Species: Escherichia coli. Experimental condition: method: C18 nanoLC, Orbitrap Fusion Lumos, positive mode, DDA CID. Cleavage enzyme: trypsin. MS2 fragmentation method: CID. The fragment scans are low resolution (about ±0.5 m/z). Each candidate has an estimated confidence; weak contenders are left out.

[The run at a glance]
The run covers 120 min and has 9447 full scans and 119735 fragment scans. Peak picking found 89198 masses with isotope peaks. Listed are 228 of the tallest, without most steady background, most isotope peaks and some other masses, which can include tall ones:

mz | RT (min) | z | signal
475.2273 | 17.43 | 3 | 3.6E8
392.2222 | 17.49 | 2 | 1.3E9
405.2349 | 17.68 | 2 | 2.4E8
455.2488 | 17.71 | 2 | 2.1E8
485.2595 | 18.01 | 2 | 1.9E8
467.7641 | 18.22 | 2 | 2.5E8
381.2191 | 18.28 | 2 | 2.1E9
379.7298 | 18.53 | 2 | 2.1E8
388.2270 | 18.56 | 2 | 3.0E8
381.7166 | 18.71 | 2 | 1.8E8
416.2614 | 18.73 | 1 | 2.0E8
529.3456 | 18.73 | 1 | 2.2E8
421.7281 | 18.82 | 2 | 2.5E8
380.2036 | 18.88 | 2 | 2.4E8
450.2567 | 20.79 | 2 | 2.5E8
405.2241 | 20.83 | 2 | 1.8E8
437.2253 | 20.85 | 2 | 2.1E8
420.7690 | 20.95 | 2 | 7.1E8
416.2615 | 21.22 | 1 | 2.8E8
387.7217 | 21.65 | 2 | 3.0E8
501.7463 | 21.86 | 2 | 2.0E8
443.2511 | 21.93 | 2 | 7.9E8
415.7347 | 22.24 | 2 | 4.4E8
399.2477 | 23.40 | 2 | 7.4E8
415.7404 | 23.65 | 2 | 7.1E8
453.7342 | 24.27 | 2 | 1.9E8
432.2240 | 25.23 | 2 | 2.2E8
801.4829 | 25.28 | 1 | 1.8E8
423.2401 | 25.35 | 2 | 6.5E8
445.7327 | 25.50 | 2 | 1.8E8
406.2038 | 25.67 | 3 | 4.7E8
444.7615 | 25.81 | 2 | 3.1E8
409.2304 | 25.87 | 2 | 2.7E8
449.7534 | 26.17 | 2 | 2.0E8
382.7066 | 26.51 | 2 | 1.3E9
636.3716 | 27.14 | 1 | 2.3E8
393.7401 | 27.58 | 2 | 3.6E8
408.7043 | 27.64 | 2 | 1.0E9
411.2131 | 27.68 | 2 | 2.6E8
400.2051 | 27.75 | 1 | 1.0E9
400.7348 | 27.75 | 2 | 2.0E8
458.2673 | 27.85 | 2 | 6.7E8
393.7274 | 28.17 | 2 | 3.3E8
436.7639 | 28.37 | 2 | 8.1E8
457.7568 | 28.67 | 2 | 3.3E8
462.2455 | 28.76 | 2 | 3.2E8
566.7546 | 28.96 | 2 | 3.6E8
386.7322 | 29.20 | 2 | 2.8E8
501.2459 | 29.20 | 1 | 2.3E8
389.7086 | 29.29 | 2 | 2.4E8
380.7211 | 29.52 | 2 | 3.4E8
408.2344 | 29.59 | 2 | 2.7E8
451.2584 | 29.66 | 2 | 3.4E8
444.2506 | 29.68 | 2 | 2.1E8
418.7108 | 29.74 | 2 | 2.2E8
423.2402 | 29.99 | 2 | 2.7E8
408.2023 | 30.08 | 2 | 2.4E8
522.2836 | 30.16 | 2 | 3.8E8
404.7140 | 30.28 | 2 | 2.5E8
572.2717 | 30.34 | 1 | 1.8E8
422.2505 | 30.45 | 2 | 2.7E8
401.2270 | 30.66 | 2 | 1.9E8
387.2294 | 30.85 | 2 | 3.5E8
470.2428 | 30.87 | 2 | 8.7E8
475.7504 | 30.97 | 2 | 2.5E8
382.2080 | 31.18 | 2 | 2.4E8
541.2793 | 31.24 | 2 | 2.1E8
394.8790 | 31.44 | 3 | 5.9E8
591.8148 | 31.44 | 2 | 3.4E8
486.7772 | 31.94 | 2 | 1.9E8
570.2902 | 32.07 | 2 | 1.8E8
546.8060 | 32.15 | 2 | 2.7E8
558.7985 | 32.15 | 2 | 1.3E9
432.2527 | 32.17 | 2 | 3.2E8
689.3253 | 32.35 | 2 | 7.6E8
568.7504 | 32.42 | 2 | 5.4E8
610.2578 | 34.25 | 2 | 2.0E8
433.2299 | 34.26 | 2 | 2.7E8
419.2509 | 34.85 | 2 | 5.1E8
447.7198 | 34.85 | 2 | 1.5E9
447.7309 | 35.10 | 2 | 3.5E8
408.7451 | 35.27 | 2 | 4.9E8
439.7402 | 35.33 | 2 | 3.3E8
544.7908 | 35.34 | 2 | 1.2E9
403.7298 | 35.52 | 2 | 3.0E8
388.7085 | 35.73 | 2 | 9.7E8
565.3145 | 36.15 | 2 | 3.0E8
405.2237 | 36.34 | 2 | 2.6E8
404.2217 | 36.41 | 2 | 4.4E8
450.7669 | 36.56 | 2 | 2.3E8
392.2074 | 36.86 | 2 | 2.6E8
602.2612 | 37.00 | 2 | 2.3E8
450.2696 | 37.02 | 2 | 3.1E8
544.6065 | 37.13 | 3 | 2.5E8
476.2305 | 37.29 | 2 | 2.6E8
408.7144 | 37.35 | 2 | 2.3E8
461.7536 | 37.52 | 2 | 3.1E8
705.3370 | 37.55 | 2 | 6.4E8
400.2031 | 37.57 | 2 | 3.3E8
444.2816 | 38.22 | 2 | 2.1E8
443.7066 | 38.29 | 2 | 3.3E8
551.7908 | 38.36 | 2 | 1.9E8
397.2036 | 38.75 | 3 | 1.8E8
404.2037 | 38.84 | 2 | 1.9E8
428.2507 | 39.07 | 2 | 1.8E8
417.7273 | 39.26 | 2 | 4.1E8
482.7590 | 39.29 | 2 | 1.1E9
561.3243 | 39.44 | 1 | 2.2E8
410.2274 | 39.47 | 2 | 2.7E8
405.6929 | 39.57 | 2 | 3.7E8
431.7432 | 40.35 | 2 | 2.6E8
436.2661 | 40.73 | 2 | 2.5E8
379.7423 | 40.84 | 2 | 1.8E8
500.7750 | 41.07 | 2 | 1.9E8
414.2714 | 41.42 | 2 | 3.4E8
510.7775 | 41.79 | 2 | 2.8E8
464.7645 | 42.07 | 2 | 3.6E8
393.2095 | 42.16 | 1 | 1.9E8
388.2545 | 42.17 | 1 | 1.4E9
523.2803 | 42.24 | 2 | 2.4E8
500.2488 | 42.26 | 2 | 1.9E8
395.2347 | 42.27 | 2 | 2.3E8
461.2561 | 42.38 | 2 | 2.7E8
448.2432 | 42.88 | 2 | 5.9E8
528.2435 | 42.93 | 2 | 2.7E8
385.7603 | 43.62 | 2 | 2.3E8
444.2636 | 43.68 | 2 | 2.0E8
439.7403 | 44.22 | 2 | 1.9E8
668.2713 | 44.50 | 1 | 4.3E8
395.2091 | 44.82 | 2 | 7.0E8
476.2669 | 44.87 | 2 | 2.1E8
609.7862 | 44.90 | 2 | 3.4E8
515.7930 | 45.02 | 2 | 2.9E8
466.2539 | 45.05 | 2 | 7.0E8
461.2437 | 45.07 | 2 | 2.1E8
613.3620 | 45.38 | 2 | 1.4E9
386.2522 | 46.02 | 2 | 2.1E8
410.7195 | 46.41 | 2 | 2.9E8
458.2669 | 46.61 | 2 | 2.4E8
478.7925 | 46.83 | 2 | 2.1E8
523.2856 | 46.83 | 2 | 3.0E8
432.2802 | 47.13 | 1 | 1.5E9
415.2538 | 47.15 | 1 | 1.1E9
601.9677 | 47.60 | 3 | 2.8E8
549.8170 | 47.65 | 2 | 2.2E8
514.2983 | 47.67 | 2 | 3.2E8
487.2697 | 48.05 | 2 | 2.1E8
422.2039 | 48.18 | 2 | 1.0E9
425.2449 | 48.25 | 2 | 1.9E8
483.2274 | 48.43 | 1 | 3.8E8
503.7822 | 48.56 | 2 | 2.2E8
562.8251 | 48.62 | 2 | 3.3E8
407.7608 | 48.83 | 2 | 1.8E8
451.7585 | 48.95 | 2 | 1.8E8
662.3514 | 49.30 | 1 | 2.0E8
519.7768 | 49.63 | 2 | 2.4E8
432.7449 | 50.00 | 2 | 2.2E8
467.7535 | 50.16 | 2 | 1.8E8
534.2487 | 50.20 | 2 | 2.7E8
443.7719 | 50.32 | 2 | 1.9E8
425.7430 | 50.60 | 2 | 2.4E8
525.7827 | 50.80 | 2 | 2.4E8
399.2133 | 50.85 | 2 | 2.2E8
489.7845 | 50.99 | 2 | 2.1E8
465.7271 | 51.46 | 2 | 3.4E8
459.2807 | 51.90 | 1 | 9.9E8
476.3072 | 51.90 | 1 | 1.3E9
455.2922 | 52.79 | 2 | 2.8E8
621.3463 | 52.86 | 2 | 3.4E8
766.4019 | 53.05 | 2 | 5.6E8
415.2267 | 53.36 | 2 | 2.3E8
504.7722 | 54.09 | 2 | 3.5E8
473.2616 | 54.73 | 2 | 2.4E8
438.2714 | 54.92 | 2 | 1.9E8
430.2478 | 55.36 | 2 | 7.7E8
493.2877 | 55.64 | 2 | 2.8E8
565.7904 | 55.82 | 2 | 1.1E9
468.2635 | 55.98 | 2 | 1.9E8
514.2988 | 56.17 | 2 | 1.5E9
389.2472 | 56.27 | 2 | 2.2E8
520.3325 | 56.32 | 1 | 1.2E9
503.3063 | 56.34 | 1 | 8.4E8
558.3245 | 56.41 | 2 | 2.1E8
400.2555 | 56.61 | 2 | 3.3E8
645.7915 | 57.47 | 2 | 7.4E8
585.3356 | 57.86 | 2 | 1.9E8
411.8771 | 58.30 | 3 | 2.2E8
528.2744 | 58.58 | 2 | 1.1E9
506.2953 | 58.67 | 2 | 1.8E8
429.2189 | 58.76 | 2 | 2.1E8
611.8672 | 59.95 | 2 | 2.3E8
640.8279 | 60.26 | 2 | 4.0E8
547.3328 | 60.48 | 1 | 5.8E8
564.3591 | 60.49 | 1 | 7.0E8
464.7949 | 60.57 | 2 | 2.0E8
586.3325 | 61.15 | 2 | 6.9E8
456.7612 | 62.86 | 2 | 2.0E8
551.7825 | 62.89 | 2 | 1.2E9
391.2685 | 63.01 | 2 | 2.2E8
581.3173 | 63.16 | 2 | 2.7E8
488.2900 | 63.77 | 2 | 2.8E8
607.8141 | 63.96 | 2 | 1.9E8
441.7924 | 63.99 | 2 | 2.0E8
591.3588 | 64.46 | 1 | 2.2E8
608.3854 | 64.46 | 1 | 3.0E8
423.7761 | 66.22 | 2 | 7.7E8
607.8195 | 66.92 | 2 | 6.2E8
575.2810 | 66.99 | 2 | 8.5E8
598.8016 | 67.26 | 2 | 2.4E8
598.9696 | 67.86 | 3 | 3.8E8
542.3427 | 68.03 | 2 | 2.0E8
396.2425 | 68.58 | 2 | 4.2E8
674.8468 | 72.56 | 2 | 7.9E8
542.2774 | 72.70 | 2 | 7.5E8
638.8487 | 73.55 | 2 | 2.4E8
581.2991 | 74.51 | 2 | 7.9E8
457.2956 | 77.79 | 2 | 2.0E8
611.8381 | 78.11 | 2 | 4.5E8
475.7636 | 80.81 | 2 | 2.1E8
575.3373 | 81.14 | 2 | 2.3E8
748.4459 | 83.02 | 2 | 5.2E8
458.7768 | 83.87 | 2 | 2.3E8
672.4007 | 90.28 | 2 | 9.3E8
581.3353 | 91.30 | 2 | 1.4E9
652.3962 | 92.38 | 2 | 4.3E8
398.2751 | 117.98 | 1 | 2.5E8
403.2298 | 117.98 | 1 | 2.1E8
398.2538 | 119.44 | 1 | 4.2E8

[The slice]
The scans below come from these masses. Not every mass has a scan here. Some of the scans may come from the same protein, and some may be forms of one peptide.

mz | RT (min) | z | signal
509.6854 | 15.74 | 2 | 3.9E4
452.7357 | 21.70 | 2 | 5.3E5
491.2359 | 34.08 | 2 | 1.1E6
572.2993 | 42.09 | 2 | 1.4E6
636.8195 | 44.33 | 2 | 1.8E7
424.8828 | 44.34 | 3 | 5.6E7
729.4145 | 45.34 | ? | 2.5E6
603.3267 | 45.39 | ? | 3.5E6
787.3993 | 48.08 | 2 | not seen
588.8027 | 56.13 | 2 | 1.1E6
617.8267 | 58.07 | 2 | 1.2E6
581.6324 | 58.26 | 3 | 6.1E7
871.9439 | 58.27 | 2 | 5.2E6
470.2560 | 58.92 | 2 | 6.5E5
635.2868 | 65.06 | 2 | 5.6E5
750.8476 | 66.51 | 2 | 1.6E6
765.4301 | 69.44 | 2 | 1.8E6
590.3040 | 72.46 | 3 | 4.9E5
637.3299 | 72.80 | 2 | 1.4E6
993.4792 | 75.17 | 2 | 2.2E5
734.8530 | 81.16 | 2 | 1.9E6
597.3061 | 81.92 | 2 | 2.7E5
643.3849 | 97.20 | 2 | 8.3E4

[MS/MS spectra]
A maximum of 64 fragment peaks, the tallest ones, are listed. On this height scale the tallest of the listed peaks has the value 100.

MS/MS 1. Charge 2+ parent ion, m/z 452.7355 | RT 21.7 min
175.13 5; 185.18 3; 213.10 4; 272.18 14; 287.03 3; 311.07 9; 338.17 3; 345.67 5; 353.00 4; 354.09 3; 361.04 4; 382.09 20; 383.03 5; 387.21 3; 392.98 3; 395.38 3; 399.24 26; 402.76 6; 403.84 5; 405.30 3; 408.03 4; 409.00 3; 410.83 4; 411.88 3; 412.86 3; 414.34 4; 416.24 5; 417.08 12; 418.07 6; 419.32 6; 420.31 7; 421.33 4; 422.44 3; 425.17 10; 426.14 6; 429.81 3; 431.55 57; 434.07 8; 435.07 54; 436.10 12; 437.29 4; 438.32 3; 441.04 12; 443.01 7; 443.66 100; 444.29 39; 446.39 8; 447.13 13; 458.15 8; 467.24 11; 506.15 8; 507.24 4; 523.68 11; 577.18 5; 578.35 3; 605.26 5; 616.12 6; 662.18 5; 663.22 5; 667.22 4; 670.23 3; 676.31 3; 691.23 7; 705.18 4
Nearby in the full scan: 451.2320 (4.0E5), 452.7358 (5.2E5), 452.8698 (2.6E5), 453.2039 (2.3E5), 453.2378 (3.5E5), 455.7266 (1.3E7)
Peak assignments: 443.66 p-18^2+, 435.07 y3, 399.24 b4, 382.09 b4-17, 272.18 y2, 417.08 y3-18, 436.10 y3 13C, 311.07 b3-17, 506.15 y4, 577.18 y5, 175.13 y1, 383.03 b4-17 13C
Best hit: QAQAAYPR (0.80)
Source protein: N-acetylmuramoyl-L-alanine amidase AmiD (amiD, P75820), if the peptide is right

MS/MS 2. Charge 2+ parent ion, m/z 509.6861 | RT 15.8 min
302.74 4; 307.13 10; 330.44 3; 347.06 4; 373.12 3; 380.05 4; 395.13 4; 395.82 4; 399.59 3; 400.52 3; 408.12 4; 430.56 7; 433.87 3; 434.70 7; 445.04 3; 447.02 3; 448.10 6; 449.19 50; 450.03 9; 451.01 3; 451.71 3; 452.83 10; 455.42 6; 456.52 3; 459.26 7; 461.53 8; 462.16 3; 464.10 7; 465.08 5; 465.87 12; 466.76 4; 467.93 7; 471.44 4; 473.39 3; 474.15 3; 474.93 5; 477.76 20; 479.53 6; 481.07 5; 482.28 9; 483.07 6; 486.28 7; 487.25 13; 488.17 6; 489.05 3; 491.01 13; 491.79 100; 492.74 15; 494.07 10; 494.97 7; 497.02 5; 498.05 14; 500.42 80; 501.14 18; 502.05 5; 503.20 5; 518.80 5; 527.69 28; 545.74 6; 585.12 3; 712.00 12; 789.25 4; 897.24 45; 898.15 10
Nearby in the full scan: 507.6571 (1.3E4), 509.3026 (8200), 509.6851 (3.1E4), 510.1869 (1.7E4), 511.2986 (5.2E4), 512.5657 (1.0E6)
Peak assignments: 500.42 p-18^2+, 712.00 b7, 307.13 y2, 789.25 y6, 585.12 y4
Best hit: TGAGM[Oxidation]M[Dioxidation]DC[Carbamidomethyl]K (0.25)
Source protein: Elongation factor Ts (tsf, P0A6P3), if the peptide is right

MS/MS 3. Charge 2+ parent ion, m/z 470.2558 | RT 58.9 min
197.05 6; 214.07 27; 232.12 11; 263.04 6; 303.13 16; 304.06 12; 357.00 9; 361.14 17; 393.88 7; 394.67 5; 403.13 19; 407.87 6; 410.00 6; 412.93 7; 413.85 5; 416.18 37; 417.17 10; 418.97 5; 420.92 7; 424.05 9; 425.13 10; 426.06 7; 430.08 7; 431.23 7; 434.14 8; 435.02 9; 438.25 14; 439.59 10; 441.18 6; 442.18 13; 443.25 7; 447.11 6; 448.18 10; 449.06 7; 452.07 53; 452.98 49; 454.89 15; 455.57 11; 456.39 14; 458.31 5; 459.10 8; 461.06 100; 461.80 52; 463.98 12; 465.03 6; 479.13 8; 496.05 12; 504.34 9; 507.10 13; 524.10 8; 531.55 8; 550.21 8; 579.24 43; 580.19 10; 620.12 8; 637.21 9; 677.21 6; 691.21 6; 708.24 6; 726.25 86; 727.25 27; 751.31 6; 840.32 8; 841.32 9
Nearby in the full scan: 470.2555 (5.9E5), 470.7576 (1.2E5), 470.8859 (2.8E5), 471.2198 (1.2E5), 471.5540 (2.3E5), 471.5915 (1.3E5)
Peak assignments: 461.06 p-18^2+, 726.25 y6, 579.24 y5, 416.18 y4, 727.25 y6 13C, 214.07 b2, 361.14 b3, 303.13 y3, 507.10 b4-17, 232.12 y2, 417.17 y4 13C, 580.19 y5 13C, 637.21 b5, 524.10 b4, 840.32 y7, 197.05 b2-17, 691.21 b6-17
Best hit: VNFYLAGR (0.99)
Source protein: N-acetylmuramoyl-L-alanine amidase AmiD (amiD, P75820)

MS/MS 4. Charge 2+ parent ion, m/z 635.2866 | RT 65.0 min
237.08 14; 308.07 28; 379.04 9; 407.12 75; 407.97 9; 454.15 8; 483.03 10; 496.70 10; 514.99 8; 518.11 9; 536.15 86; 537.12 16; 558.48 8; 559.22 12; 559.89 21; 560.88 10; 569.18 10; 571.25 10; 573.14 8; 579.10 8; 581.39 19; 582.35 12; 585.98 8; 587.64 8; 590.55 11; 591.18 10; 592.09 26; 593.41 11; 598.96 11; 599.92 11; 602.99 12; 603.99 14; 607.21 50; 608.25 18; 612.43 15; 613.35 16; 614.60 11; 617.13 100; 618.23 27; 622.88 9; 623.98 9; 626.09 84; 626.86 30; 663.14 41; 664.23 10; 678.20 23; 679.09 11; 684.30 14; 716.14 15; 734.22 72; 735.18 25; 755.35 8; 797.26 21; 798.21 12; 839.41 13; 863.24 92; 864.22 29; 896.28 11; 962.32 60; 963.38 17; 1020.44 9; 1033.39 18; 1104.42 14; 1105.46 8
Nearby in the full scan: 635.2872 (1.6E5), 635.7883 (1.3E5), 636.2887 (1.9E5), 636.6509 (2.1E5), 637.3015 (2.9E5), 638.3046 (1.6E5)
Peak assignments: 863.24 b8, 536.15 y5, 626.09 p-18^2+, 407.12 y4, 734.22 b7, 962.32 b9, 607.21 y6, 663.14 b6, 864.22 b8 13C, 308.07 y3, 592.09 b5, 735.18 b7 13C, 678.20 y7, 608.25 y6 13C, 1033.39 b10, 963.38 b9 13C, 537.12 y5 13C, 716.14 b7-18, 1104.42 b11, 237.08 y2, 679.09 y7 13C, 664.23 b6 13C, 518.11 y5-18, 407.97 y4 13C, 1105.46 b11 13C
Best hit: VETDFAAEVAAM[Oxidation] (0.99)
Source protein: Elongation factor Ts (tsf, P0A6P3)

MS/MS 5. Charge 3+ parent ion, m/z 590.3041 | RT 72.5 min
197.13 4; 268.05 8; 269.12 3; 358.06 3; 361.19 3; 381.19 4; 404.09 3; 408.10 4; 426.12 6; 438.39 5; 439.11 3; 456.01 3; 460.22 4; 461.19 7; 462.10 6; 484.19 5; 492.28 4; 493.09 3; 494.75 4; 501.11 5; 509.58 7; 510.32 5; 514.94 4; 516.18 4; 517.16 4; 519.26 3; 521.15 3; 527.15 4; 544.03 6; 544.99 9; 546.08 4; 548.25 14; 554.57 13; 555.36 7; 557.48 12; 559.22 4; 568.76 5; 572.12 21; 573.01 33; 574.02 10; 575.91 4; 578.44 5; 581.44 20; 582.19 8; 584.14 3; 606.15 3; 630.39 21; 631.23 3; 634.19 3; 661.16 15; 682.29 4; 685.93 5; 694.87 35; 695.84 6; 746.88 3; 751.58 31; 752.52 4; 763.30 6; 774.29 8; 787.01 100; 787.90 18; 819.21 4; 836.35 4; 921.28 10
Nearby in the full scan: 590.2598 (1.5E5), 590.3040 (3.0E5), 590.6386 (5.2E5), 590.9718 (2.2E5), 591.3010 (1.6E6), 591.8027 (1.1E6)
Peak assignments: 787.01 y15^2+, 694.87 y13^2+, 751.58 y14^2+, 630.39 y12^2+, 268.05 b3, 510.32 b5, 438.39 y8^2+, 682.29 b7, 492.28 b5-18, 494.75 y9^2+, 381.19 b4, 197.13 b2
Best hit: [Delta:H(2)C(2)]-VAALEGDVLGSYQHGAR (0.80)
Source protein: Elongation factor Ts (tsf, P0A6P3), if the peptide is right

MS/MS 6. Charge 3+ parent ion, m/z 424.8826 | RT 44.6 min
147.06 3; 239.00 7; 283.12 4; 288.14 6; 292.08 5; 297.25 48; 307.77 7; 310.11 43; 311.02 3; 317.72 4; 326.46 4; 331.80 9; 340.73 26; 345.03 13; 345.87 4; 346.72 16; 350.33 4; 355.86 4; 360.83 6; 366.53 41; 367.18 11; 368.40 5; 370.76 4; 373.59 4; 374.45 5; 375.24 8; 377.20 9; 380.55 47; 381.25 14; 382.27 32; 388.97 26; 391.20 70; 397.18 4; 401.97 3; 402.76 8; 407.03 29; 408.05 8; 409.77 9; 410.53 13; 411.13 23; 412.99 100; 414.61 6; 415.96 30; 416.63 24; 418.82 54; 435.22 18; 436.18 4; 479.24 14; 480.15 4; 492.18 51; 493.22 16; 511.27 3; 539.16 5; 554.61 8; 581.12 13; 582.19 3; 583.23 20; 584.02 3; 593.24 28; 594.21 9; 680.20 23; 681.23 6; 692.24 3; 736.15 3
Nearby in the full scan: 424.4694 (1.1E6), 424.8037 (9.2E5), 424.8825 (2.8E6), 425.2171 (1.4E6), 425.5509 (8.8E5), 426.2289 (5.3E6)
Peak assignments: 391.20 b7^2+, 418.82 p-18^3+, 492.18 y4, 297.25 y5^2+, 382.27 b7-18^2+ or y10^3+, 593.24 y5, 340.73 b6^2+, 680.20 b6, 435.22 y3, 346.72 y6^2+, 581.12 b5, 594.21 y5 13C, 331.80 b6-18^2+, 239.00 a2, 288.14 y2, 681.23 b6 13C, 436.18 y3 13C, 582.19 b5 13C, 692.24 y6
Best hit: EHNAEVTGFIR (0.99)
Source protein: Elongation factor Ts (tsf, P0A6P3)

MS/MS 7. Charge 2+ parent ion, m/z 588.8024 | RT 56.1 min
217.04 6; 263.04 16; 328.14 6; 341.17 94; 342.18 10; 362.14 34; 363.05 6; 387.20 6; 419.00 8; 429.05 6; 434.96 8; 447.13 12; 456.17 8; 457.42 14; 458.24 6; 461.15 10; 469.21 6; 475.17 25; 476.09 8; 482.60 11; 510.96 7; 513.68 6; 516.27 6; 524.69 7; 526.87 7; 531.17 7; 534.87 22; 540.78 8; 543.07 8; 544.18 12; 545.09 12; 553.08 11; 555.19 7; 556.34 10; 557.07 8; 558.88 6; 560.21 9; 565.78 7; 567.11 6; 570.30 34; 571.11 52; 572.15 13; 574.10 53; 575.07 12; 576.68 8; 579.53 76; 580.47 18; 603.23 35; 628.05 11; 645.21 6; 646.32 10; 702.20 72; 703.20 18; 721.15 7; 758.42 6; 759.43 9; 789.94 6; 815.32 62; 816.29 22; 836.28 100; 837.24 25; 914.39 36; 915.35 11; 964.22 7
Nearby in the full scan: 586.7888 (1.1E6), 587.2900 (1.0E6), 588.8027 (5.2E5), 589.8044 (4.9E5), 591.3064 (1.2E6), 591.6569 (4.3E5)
Peak assignments: 836.28 b7, 341.17 y3, 579.53 p-18^2+, 702.20 y6, 815.32 y7, 574.10 b5, 914.39 y8, 603.23 y5, 362.14 b3, 475.17 b4, 837.24 b7 13C, 816.29 y7 13C, 703.20 y6 13C, 263.04 b2, 447.13 a4, 575.07 b5 13C, 476.09 b4 13C, 456.17 y4, 721.15 b6, 363.05 b3 13C
Best hit: FDVIVM[Oxidation]DPPK (0.99)
Source protein: Ribosomal RNA large subunit methyltransferase I (rlmI, Q8XD85)

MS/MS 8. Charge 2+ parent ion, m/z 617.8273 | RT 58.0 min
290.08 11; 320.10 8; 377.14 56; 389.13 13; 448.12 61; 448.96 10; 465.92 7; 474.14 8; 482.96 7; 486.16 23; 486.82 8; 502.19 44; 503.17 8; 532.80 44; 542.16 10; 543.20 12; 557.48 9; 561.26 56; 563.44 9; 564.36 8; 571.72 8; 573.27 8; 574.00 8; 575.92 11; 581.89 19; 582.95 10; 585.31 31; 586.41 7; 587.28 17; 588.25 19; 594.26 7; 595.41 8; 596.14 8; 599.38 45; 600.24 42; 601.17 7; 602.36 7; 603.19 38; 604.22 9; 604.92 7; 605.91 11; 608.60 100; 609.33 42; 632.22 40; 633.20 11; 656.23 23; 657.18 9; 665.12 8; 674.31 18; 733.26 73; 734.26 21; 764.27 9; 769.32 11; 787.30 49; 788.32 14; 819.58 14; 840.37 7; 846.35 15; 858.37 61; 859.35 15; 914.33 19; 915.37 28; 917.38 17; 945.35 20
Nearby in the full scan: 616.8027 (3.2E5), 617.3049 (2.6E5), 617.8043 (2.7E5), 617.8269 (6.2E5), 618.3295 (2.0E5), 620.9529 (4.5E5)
Peak assignments: 608.60 p-18^2+, 733.26 y7, 448.12 y4, 858.37 b9, 561.26 y5, 377.14 y3, 787.30 b8, 532.80 y10^2+, 502.19 b5, 632.22 y6, 603.19 b6, 656.23 b7-18, 734.26 y7 13C, 945.35 b10, 674.31 b7, 917.38 y9, 846.35 y8, 859.35 b9 13C, 788.32 b8 13C, 389.13 b4, 543.20 y5-18, 290.08 y2 or a3, 769.32 b8-18, 633.20 y6 13C, 448.96 y4 13C, 657.18 b7-18 13C, 604.22 b6 13C, 474.14 a5, 503.17 b5 13C, 840.37 b9-18
Best hit: AVM[Oxidation]ALTALASDR (0.99)
Source protein: Esterase YbfF (ybfF, P75736)

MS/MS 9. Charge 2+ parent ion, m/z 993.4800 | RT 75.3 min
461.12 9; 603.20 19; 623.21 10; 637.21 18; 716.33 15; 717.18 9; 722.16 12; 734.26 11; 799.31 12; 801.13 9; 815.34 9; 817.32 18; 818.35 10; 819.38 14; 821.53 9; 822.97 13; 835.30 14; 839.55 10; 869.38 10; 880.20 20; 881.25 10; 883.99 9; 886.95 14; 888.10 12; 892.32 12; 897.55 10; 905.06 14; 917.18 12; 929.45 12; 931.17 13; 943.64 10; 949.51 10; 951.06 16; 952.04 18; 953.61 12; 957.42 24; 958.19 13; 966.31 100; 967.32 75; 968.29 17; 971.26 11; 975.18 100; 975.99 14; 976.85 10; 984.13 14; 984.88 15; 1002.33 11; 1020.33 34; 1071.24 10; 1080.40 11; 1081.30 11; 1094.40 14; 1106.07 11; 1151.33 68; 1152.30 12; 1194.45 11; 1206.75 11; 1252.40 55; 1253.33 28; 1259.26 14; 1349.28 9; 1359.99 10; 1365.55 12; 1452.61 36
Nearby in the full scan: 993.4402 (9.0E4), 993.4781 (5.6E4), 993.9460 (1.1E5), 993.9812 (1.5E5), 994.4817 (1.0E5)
Peak assignments: 966.31 y8, 967.32 y8 13C, 1151.33 y10, 1252.40 y11, 1452.61 y13, 1020.33 b10, 1253.33 y11 13C, 603.20 b6-18, 817.32 b8-18, 1094.40 y9, 835.30 b8, 1152.30 y10 13C, 892.32 b9, 722.16 y6, 1365.55 y12, 1002.33 b10-18, 734.26 b7, 818.35 b8-18 13C, 623.21 y5, 869.38 y7 or y16^2+
Best hit: FTGEVSLTGQPFVM[Dioxidation]EPSK (0.90)
Source protein: Elongation factor Ts (tsf, P0A6P3)

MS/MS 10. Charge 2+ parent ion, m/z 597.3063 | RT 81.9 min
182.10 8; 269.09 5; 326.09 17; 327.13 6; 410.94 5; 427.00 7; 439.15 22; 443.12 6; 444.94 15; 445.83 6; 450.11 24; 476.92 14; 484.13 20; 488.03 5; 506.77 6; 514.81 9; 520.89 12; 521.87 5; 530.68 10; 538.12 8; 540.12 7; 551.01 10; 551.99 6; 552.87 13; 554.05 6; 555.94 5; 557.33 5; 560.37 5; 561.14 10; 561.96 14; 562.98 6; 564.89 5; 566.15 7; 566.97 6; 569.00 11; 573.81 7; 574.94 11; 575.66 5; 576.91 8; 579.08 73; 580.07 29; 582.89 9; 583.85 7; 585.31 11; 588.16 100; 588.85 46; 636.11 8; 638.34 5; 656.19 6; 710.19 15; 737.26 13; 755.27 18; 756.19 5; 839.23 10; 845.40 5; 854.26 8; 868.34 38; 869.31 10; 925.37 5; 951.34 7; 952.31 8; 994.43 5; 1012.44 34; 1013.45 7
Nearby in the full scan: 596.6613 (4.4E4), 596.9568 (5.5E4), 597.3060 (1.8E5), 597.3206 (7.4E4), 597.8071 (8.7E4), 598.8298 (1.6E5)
Peak assignments: 588.16 p-18^2+, 868.34 b9, 1012.44 b11, 439.15 y4, 484.13 b5, 755.27 b8, 326.09 y3, 710.19 y7, 737.26 b8-18, 869.31 b9 13C, 839.23 y8, 952.31 y9, 538.12 y5, 182.10 y1, 1013.45 b11 13C, 656.19 b7, 269.09 y2, 925.37 b10, 638.34 b7-18, 994.43 b11-18, 756.19 b8 13C
Best hit: VAALEGDVLGSY (0.99)
Source protein: Elongation factor Ts (tsf, P0A6P3)

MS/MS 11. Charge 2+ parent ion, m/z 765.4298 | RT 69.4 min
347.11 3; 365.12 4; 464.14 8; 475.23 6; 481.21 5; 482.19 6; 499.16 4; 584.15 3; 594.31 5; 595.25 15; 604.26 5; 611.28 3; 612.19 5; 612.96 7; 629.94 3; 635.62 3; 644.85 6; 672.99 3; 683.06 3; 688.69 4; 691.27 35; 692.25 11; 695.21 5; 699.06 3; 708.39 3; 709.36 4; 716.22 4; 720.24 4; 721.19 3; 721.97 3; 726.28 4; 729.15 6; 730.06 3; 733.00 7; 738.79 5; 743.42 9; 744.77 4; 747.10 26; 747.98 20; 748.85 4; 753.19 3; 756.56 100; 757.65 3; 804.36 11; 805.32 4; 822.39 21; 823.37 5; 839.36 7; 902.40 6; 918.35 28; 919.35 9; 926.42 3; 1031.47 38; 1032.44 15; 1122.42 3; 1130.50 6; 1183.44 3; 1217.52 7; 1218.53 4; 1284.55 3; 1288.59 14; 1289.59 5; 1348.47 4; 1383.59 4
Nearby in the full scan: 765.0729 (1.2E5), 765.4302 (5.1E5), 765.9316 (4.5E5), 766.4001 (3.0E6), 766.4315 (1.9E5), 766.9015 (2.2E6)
Peak assignments: 756.56 p-18^2+, 1031.47 y9, 691.27 y6, 918.35 y8, 822.39 b8-17, 595.25 b6-17, 1032.44 y9 13C, 1288.59 y12, 692.25 y6 13C, 804.36 y7, 919.35 y8 13C, 1217.52 y11, 839.36 b8, 475.23 y4, 1130.50 y10, 482.19 b5-17, 644.85 y12^2+, 612.19 b6, 604.26 y5, 1289.59 y12 13C, 823.37 b8-17 13C, 594.31 b6-18, 481.21 b5-18, 726.28 b7, 499.16 b5, 805.32 y7 13C, 1218.53 y11 13C, 709.36 b7-17, 1383.59 b13, 708.39 b7-18, 1183.44 b11, 347.11 y3, 926.42 b9, 1284.55 b12
Best hit: QIASVLNISEQTVK (0.99)
Source protein: Nitrate/nitrite response regulator protein NarP (narP, P31802)

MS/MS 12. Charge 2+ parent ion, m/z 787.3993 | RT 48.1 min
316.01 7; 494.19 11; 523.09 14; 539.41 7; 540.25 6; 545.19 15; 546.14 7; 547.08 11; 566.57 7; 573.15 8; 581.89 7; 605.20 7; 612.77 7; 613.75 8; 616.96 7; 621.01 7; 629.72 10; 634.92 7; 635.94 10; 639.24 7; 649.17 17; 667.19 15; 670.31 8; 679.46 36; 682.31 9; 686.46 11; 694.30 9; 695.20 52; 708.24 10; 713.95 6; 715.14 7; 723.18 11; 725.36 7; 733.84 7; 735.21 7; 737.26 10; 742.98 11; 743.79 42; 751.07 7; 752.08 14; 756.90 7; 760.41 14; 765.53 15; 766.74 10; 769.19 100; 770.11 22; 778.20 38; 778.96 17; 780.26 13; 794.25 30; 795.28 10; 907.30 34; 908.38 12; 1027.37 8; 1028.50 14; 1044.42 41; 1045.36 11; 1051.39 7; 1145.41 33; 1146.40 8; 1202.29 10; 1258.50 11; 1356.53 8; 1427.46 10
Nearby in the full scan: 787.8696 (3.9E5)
Peak assignments: 743.79 y13^2+, 1044.42 y9, 778.20 p-18^2+, 679.46 y12^2+, 907.30 y8, 1145.41 y10, 794.25 y7, 649.17 b6-18, 667.19 b6, 523.09 y9^2+, 780.26 b7, 908.38 y8 13C, 1045.36 y9 13C, 494.19 y4, 1258.50 y11, 1427.46 b13, 737.26 y6, 795.28 y7 13C, 629.72 y11^2+, 573.15 y10^2+, 1027.37 y9-17, 1356.53 b12, 1146.40 y10 13C, 639.24 a6, 605.20 y5-18, 316.01 b3
Best hit: SEVLTHIGNEM[Dioxidation]LAK (0.90)
Source protein: PTS system galactitol-specific EIIA component (gatA, P69814)

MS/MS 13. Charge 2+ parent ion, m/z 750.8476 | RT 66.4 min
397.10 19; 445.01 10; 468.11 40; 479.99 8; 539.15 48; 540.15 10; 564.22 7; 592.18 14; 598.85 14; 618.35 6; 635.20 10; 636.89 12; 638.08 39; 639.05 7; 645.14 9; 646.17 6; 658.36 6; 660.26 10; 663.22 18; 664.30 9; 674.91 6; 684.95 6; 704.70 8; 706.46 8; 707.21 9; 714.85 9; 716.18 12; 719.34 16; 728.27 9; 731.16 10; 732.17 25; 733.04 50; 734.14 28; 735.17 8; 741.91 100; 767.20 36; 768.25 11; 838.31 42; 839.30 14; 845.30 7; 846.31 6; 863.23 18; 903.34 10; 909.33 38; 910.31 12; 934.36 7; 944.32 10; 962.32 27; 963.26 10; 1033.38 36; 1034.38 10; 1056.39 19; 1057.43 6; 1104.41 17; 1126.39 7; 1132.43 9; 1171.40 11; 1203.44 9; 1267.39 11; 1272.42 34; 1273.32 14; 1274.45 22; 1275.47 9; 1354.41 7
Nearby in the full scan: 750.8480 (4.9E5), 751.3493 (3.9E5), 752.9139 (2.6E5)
Relative to scan 4, the neutral mass is about 231.12 Da heavier. Recurring here: scan 4's b5, b6, b8, b9, b10 and b11. Shifted by that mass: scan 4's y2 to 468.11 (y4 here), y3 to 539.15 (y5 here), y4 to 638.08 (y6 here), y5 to 767.20 (y7 here), y6 to 838.31 (y8 here).
Peak assignments: 741.91 p-18^2+, 539.15 y5, 838.31 y8, 468.11 y4, 638.08 y6, 909.33 y9, 1033.38 b10, 767.20 y7, 1272.42 y12, 962.32 b9, 397.10 y3, 1056.39 y10, 663.22 b6, 863.23 b8, 1104.41 b11, 1273.32 y12 13C, 839.30 y8 13C, 592.18 b5, 910.31 y9 13C, 636.89 y12^2+, 716.18 b7-18, 1171.40 y11, 768.25 y7 13C, 1267.39 b12, 944.32 b9-18, 1034.38 b10 13C, 963.26 b9 13C, 445.01 b4, 540.15 y5 13C, 635.20 a6, 664.30 b6 13C, 645.14 b6-18, 564.22 a5, 639.05 y6 13C, 845.30 b8-18, 1354.41 b13, 934.36 a9, 1057.43 y10 13C
Best hit: VETDFAAEVAAM[Dioxidation]SK (0.90)
Source protein: Elongation factor Ts (tsf, P0A6P3)

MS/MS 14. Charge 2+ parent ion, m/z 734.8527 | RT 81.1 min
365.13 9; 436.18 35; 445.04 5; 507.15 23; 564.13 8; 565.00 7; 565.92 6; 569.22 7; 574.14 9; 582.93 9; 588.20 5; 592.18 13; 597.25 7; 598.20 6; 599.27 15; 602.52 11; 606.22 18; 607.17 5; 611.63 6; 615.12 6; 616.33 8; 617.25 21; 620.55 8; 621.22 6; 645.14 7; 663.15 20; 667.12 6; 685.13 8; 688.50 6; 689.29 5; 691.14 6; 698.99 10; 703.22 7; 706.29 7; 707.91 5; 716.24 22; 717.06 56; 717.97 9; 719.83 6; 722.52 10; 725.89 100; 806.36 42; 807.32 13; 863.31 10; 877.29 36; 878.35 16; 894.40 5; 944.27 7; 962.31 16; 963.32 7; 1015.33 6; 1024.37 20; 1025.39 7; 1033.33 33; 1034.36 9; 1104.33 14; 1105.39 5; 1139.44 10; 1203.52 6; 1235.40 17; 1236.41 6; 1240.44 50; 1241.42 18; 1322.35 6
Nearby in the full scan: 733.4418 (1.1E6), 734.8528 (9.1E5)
Against scan 13, the neutral mass is about 31.99 Da lighter. Shared peaks include scan 13's b4, b5, b6, b8, b9, b10 and b11. Shifted by that mass: scan 13's b12 to 1235.40, b13 to 1322.35, y3 to 365.13, y4 to 436.18, y5 to 507.15.
Peak assignments: 725.89 p-18^2+, 1240.44 y12, 806.36 y8, 877.29 y9, 436.18 y4, 1033.33 b10, 507.15 y5, 716.24 b7-18, 663.15 b6, 1024.37 y10, 1241.42 y12 13C, 606.22 y6, 1235.40 b12, 962.31 b9, 878.35 y9 13C, 1104.33 b11, 807.32 y8 13C, 592.18 b5, 863.31 b8, 1139.44 y11, 1034.36 b10 13C, 574.14 b5-18, 365.13 y3, 564.13 a5, 685.13 y13^2+, 963.32 b9 13C, 706.29 a7, 645.14 b6-18, 1025.39 y10 13C, 944.27 b9-18, 1322.35 b13, 1015.33 b10-18, 1236.41 b12 13C, 1105.39 b11 13C, 445.04 b4, 607.17 y6 13C, 588.20 y6-18
Best hit: VETDFAAEVAAMSK (0.99)
Source protein: Elongation factor Ts (tsf, P0A6P3)

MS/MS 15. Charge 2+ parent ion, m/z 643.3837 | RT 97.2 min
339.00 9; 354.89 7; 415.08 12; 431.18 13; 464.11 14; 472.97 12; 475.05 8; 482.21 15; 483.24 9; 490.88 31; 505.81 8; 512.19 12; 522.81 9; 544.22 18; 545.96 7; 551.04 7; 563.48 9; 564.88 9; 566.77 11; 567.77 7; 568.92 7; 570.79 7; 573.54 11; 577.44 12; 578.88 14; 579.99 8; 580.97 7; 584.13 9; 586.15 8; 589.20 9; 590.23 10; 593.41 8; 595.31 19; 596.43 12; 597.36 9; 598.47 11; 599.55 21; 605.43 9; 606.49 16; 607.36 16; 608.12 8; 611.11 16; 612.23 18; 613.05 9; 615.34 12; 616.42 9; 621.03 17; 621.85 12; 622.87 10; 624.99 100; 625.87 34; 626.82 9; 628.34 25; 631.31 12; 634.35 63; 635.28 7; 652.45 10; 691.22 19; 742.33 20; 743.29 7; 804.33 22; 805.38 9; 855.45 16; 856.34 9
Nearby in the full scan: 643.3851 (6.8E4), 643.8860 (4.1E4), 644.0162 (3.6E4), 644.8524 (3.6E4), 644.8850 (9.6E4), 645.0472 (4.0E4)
Peak assignments: 634.35 p-18^2+, 804.33 y6, 742.33 b7, 691.22 y5, 595.31 b6, 544.22 y4, 855.45 b8, 482.21 b5, 431.18 y3, 805.38 y6 13C, 856.34 b8 13C, 743.29 b7 13C
Best hit: [Delta:H(2)C(2)]-VAATILFLQQR (0.80)
Source protein: Nitrate/nitrite response regulator protein NarP (narP, P31802), if the peptide is right

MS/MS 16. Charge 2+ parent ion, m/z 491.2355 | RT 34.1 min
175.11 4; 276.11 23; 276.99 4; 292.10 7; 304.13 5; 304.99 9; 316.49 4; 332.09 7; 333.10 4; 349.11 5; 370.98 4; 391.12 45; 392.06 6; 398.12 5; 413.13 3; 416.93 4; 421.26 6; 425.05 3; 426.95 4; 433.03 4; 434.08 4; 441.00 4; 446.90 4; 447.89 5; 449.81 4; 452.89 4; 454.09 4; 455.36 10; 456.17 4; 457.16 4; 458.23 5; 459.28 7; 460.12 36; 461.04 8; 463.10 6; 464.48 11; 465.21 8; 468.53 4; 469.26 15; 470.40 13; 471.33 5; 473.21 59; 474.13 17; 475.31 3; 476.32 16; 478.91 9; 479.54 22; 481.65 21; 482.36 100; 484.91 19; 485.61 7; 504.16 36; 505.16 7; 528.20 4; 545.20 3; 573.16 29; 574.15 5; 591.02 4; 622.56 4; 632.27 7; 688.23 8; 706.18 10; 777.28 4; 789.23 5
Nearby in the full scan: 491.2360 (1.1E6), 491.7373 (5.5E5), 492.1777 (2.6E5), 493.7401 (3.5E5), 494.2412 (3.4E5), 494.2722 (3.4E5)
Peak assignments: 482.36 p-18^2+, 391.12 y3, 504.16 y4, 460.12 b4-18, 573.16 b5-18, 276.11 y2, 706.18 b6, 688.23 b6-18, 505.16 y4 13C, 632.27 y5, 332.09 b3-18, 392.06 y3 13C, 789.23 b7-18, 175.11 y1
Best hit: EGYQLDTR (0.99)
Source protein: N-acetylmuramoyl-L-alanine amidase AmiD (amiD, P75820)

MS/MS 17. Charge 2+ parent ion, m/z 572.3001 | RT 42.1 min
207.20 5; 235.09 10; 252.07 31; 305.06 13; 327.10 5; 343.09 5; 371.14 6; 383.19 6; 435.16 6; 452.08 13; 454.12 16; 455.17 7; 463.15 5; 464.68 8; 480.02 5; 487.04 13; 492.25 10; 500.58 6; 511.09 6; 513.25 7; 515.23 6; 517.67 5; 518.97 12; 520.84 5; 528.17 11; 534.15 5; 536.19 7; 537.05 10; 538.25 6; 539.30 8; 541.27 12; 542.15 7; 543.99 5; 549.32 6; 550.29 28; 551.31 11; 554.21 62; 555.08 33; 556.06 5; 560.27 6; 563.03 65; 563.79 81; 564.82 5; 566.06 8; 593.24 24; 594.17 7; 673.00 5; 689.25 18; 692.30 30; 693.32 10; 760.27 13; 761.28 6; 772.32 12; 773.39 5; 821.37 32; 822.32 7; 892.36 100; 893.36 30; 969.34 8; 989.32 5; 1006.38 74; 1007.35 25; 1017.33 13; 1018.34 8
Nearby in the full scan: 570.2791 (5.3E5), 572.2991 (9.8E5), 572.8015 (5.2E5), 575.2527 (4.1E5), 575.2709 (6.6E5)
Against scan 6, the neutral mass is about 129.04 Da lighter. The peaks in common include that scan's y4, y5 and y6. Moved by the same mass: that scan's b5 to 452.08 (b4 here).
Peak assignments: 892.36 y8, 1006.38 y9, 563.03 p-18^2+, 821.37 y7, 252.07 b2, 893.36 y8 13C, 692.30 y6, 1007.35 y9 13C, 593.24 y5, 452.08 b4, 305.06 b3-18, 235.09 b2-17, 693.32 y6 13C, 492.25 y4, 969.34 b9, 822.32 y7 13C, 594.17 y5 13C, 534.15 b5-17, 989.32 y9-17
Best hit: HNAEVTGFIR (0.99)
Source protein: Elongation factor Ts (tsf, P0A6P3)

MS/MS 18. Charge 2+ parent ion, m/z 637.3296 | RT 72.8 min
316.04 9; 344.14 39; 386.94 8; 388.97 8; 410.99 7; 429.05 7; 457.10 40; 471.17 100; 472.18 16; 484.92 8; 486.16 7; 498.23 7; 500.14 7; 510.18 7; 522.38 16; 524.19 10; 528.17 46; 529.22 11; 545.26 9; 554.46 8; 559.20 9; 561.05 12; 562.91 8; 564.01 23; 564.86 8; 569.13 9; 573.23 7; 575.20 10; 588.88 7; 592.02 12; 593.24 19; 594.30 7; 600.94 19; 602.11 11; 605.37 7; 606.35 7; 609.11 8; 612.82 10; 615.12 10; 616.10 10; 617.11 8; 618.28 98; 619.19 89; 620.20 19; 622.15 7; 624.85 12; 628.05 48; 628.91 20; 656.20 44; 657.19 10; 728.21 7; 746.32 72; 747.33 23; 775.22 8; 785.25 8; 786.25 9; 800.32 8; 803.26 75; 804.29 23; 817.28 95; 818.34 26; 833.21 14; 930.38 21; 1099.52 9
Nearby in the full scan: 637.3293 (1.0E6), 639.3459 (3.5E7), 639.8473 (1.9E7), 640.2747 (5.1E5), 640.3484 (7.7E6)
Peak assignments: 471.17 y4, 618.28 y5, 817.28 y7, 803.26 b7, 746.32 y6, 628.05 p-18^2+, 528.17 b5, 656.20 b6, 457.10 b4, 344.14 b3, 818.34 y7 13C, 804.29 b7 13C, 747.33 y6 13C, 930.38 y8, 522.38 y9^2+, 472.18 y4 13C, 529.22 b5 13C, 657.19 b6 13C, 786.25 b7-17, 1099.52 b10, 316.04 a3, 785.25 b7-18, 800.32 y7-17, 500.14 a5, 429.05 a4, 510.18 b5-18, 728.21 y6-18
Best hit: DDLLAQFPQAR (0.99)
Source protein: Esterase YbfF (ybfF, P75736)

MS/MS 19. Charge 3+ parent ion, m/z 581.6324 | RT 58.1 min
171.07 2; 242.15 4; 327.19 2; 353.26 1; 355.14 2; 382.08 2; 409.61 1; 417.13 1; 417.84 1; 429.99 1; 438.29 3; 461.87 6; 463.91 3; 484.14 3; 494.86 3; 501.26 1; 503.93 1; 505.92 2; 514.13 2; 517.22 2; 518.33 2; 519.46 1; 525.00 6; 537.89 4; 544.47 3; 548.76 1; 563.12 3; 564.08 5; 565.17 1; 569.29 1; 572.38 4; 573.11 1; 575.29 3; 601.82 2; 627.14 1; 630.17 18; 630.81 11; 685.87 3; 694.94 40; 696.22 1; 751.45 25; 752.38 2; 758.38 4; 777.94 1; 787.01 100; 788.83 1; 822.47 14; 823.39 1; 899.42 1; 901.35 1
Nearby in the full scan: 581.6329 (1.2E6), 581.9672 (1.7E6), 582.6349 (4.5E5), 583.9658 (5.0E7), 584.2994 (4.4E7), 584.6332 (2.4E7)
Peak assignments: 787.01 y15^2+, 694.94 y13^2+, 751.45 y14^2+, 630.17 y12^2+, 822.47 y16^2+, 525.00 y15^3+, 242.15 b3, 685.87 y13-18^2+, 484.14 b5, 494.86 y9^2+, 438.29 y8^2+, 544.47 y10^2+, 355.14 b4, 327.19 a4
Best hit: VAALEGDVLGSYQHGAR (0.99)
Source protein: Elongation factor Ts (tsf, P0A6P3)

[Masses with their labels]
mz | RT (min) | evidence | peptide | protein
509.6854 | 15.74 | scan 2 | TGAGM[Oxidation]M[Dioxidation]DC[Carbamidomethyl]K (only a guess) | tsf, if the peptide is right
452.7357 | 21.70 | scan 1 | QAQAAYPR (uncertain) | amiD, if the peptide is right
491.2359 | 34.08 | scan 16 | EGYQLDTR | amiD
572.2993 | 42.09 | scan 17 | HNAEVTGFIR | tsf
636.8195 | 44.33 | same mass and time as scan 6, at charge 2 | EHNAEVTGFIR | tsf
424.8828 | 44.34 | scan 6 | EHNAEVTGFIR | tsf
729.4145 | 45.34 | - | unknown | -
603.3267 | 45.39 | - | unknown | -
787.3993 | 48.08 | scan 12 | SEVLTHIGNEM[Dioxidation]LAK | gatA
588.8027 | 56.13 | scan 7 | FDVIVM[Oxidation]DPPK | rlmI
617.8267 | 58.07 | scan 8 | AVM[Oxidation]ALTALASDR | ybfF
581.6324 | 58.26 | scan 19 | VAALEGDVLGSYQHGAR | tsf
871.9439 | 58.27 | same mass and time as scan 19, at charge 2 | VAALEGDVLGSYQHGAR | tsf
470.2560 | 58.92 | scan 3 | VNFYLAGR | amiD
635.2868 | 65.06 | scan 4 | VETDFAAEVAAM[Oxidation] | tsf
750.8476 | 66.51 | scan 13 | VETDFAAEVAAM[Dioxidation]SK | tsf
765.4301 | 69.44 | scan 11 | QIASVLNISEQTVK | narP
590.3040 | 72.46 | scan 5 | [Delta:H(2)C(2)]-VAALEGDVLGSYQHGAR (uncertain) | tsf, if the peptide is right
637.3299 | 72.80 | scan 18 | DDLLAQFPQAR | ybfF
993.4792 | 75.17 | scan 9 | FTGEVSLTGQPFVM[Dioxidation]EPSK | tsf
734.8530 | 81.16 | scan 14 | VETDFAAEVAAMSK | tsf
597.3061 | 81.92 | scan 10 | VAALEGDVLGSY | tsf
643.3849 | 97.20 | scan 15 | [Delta:H(2)C(2)]-VAATILFLQQR (uncertain) | narP, if the peptide is right

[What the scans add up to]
- Scans 3 and 16: 2 peptides of N-acetylmuramoyl-L-alanine amidase AmiD (amiD, P75820). These scans cover residues 27-34 and 200-207 of its 276 residues. Scan 1 may belong here too.
- Scans 4, 6, 9, 10, 13, 14, 17 and 19: 7 peptides of Elongation factor Ts (tsf, P0A6P3). These scans cover residues 135-151, 223-240, 248-258 and 268-281 of its 283 residues. Scans 2 and 5 may belong here too.
- Scans 8 and 18: 2 peptides of Esterase YbfF (ybfF, P75736). These scans cover residues 94-105 and 215-225 of its 254 residues.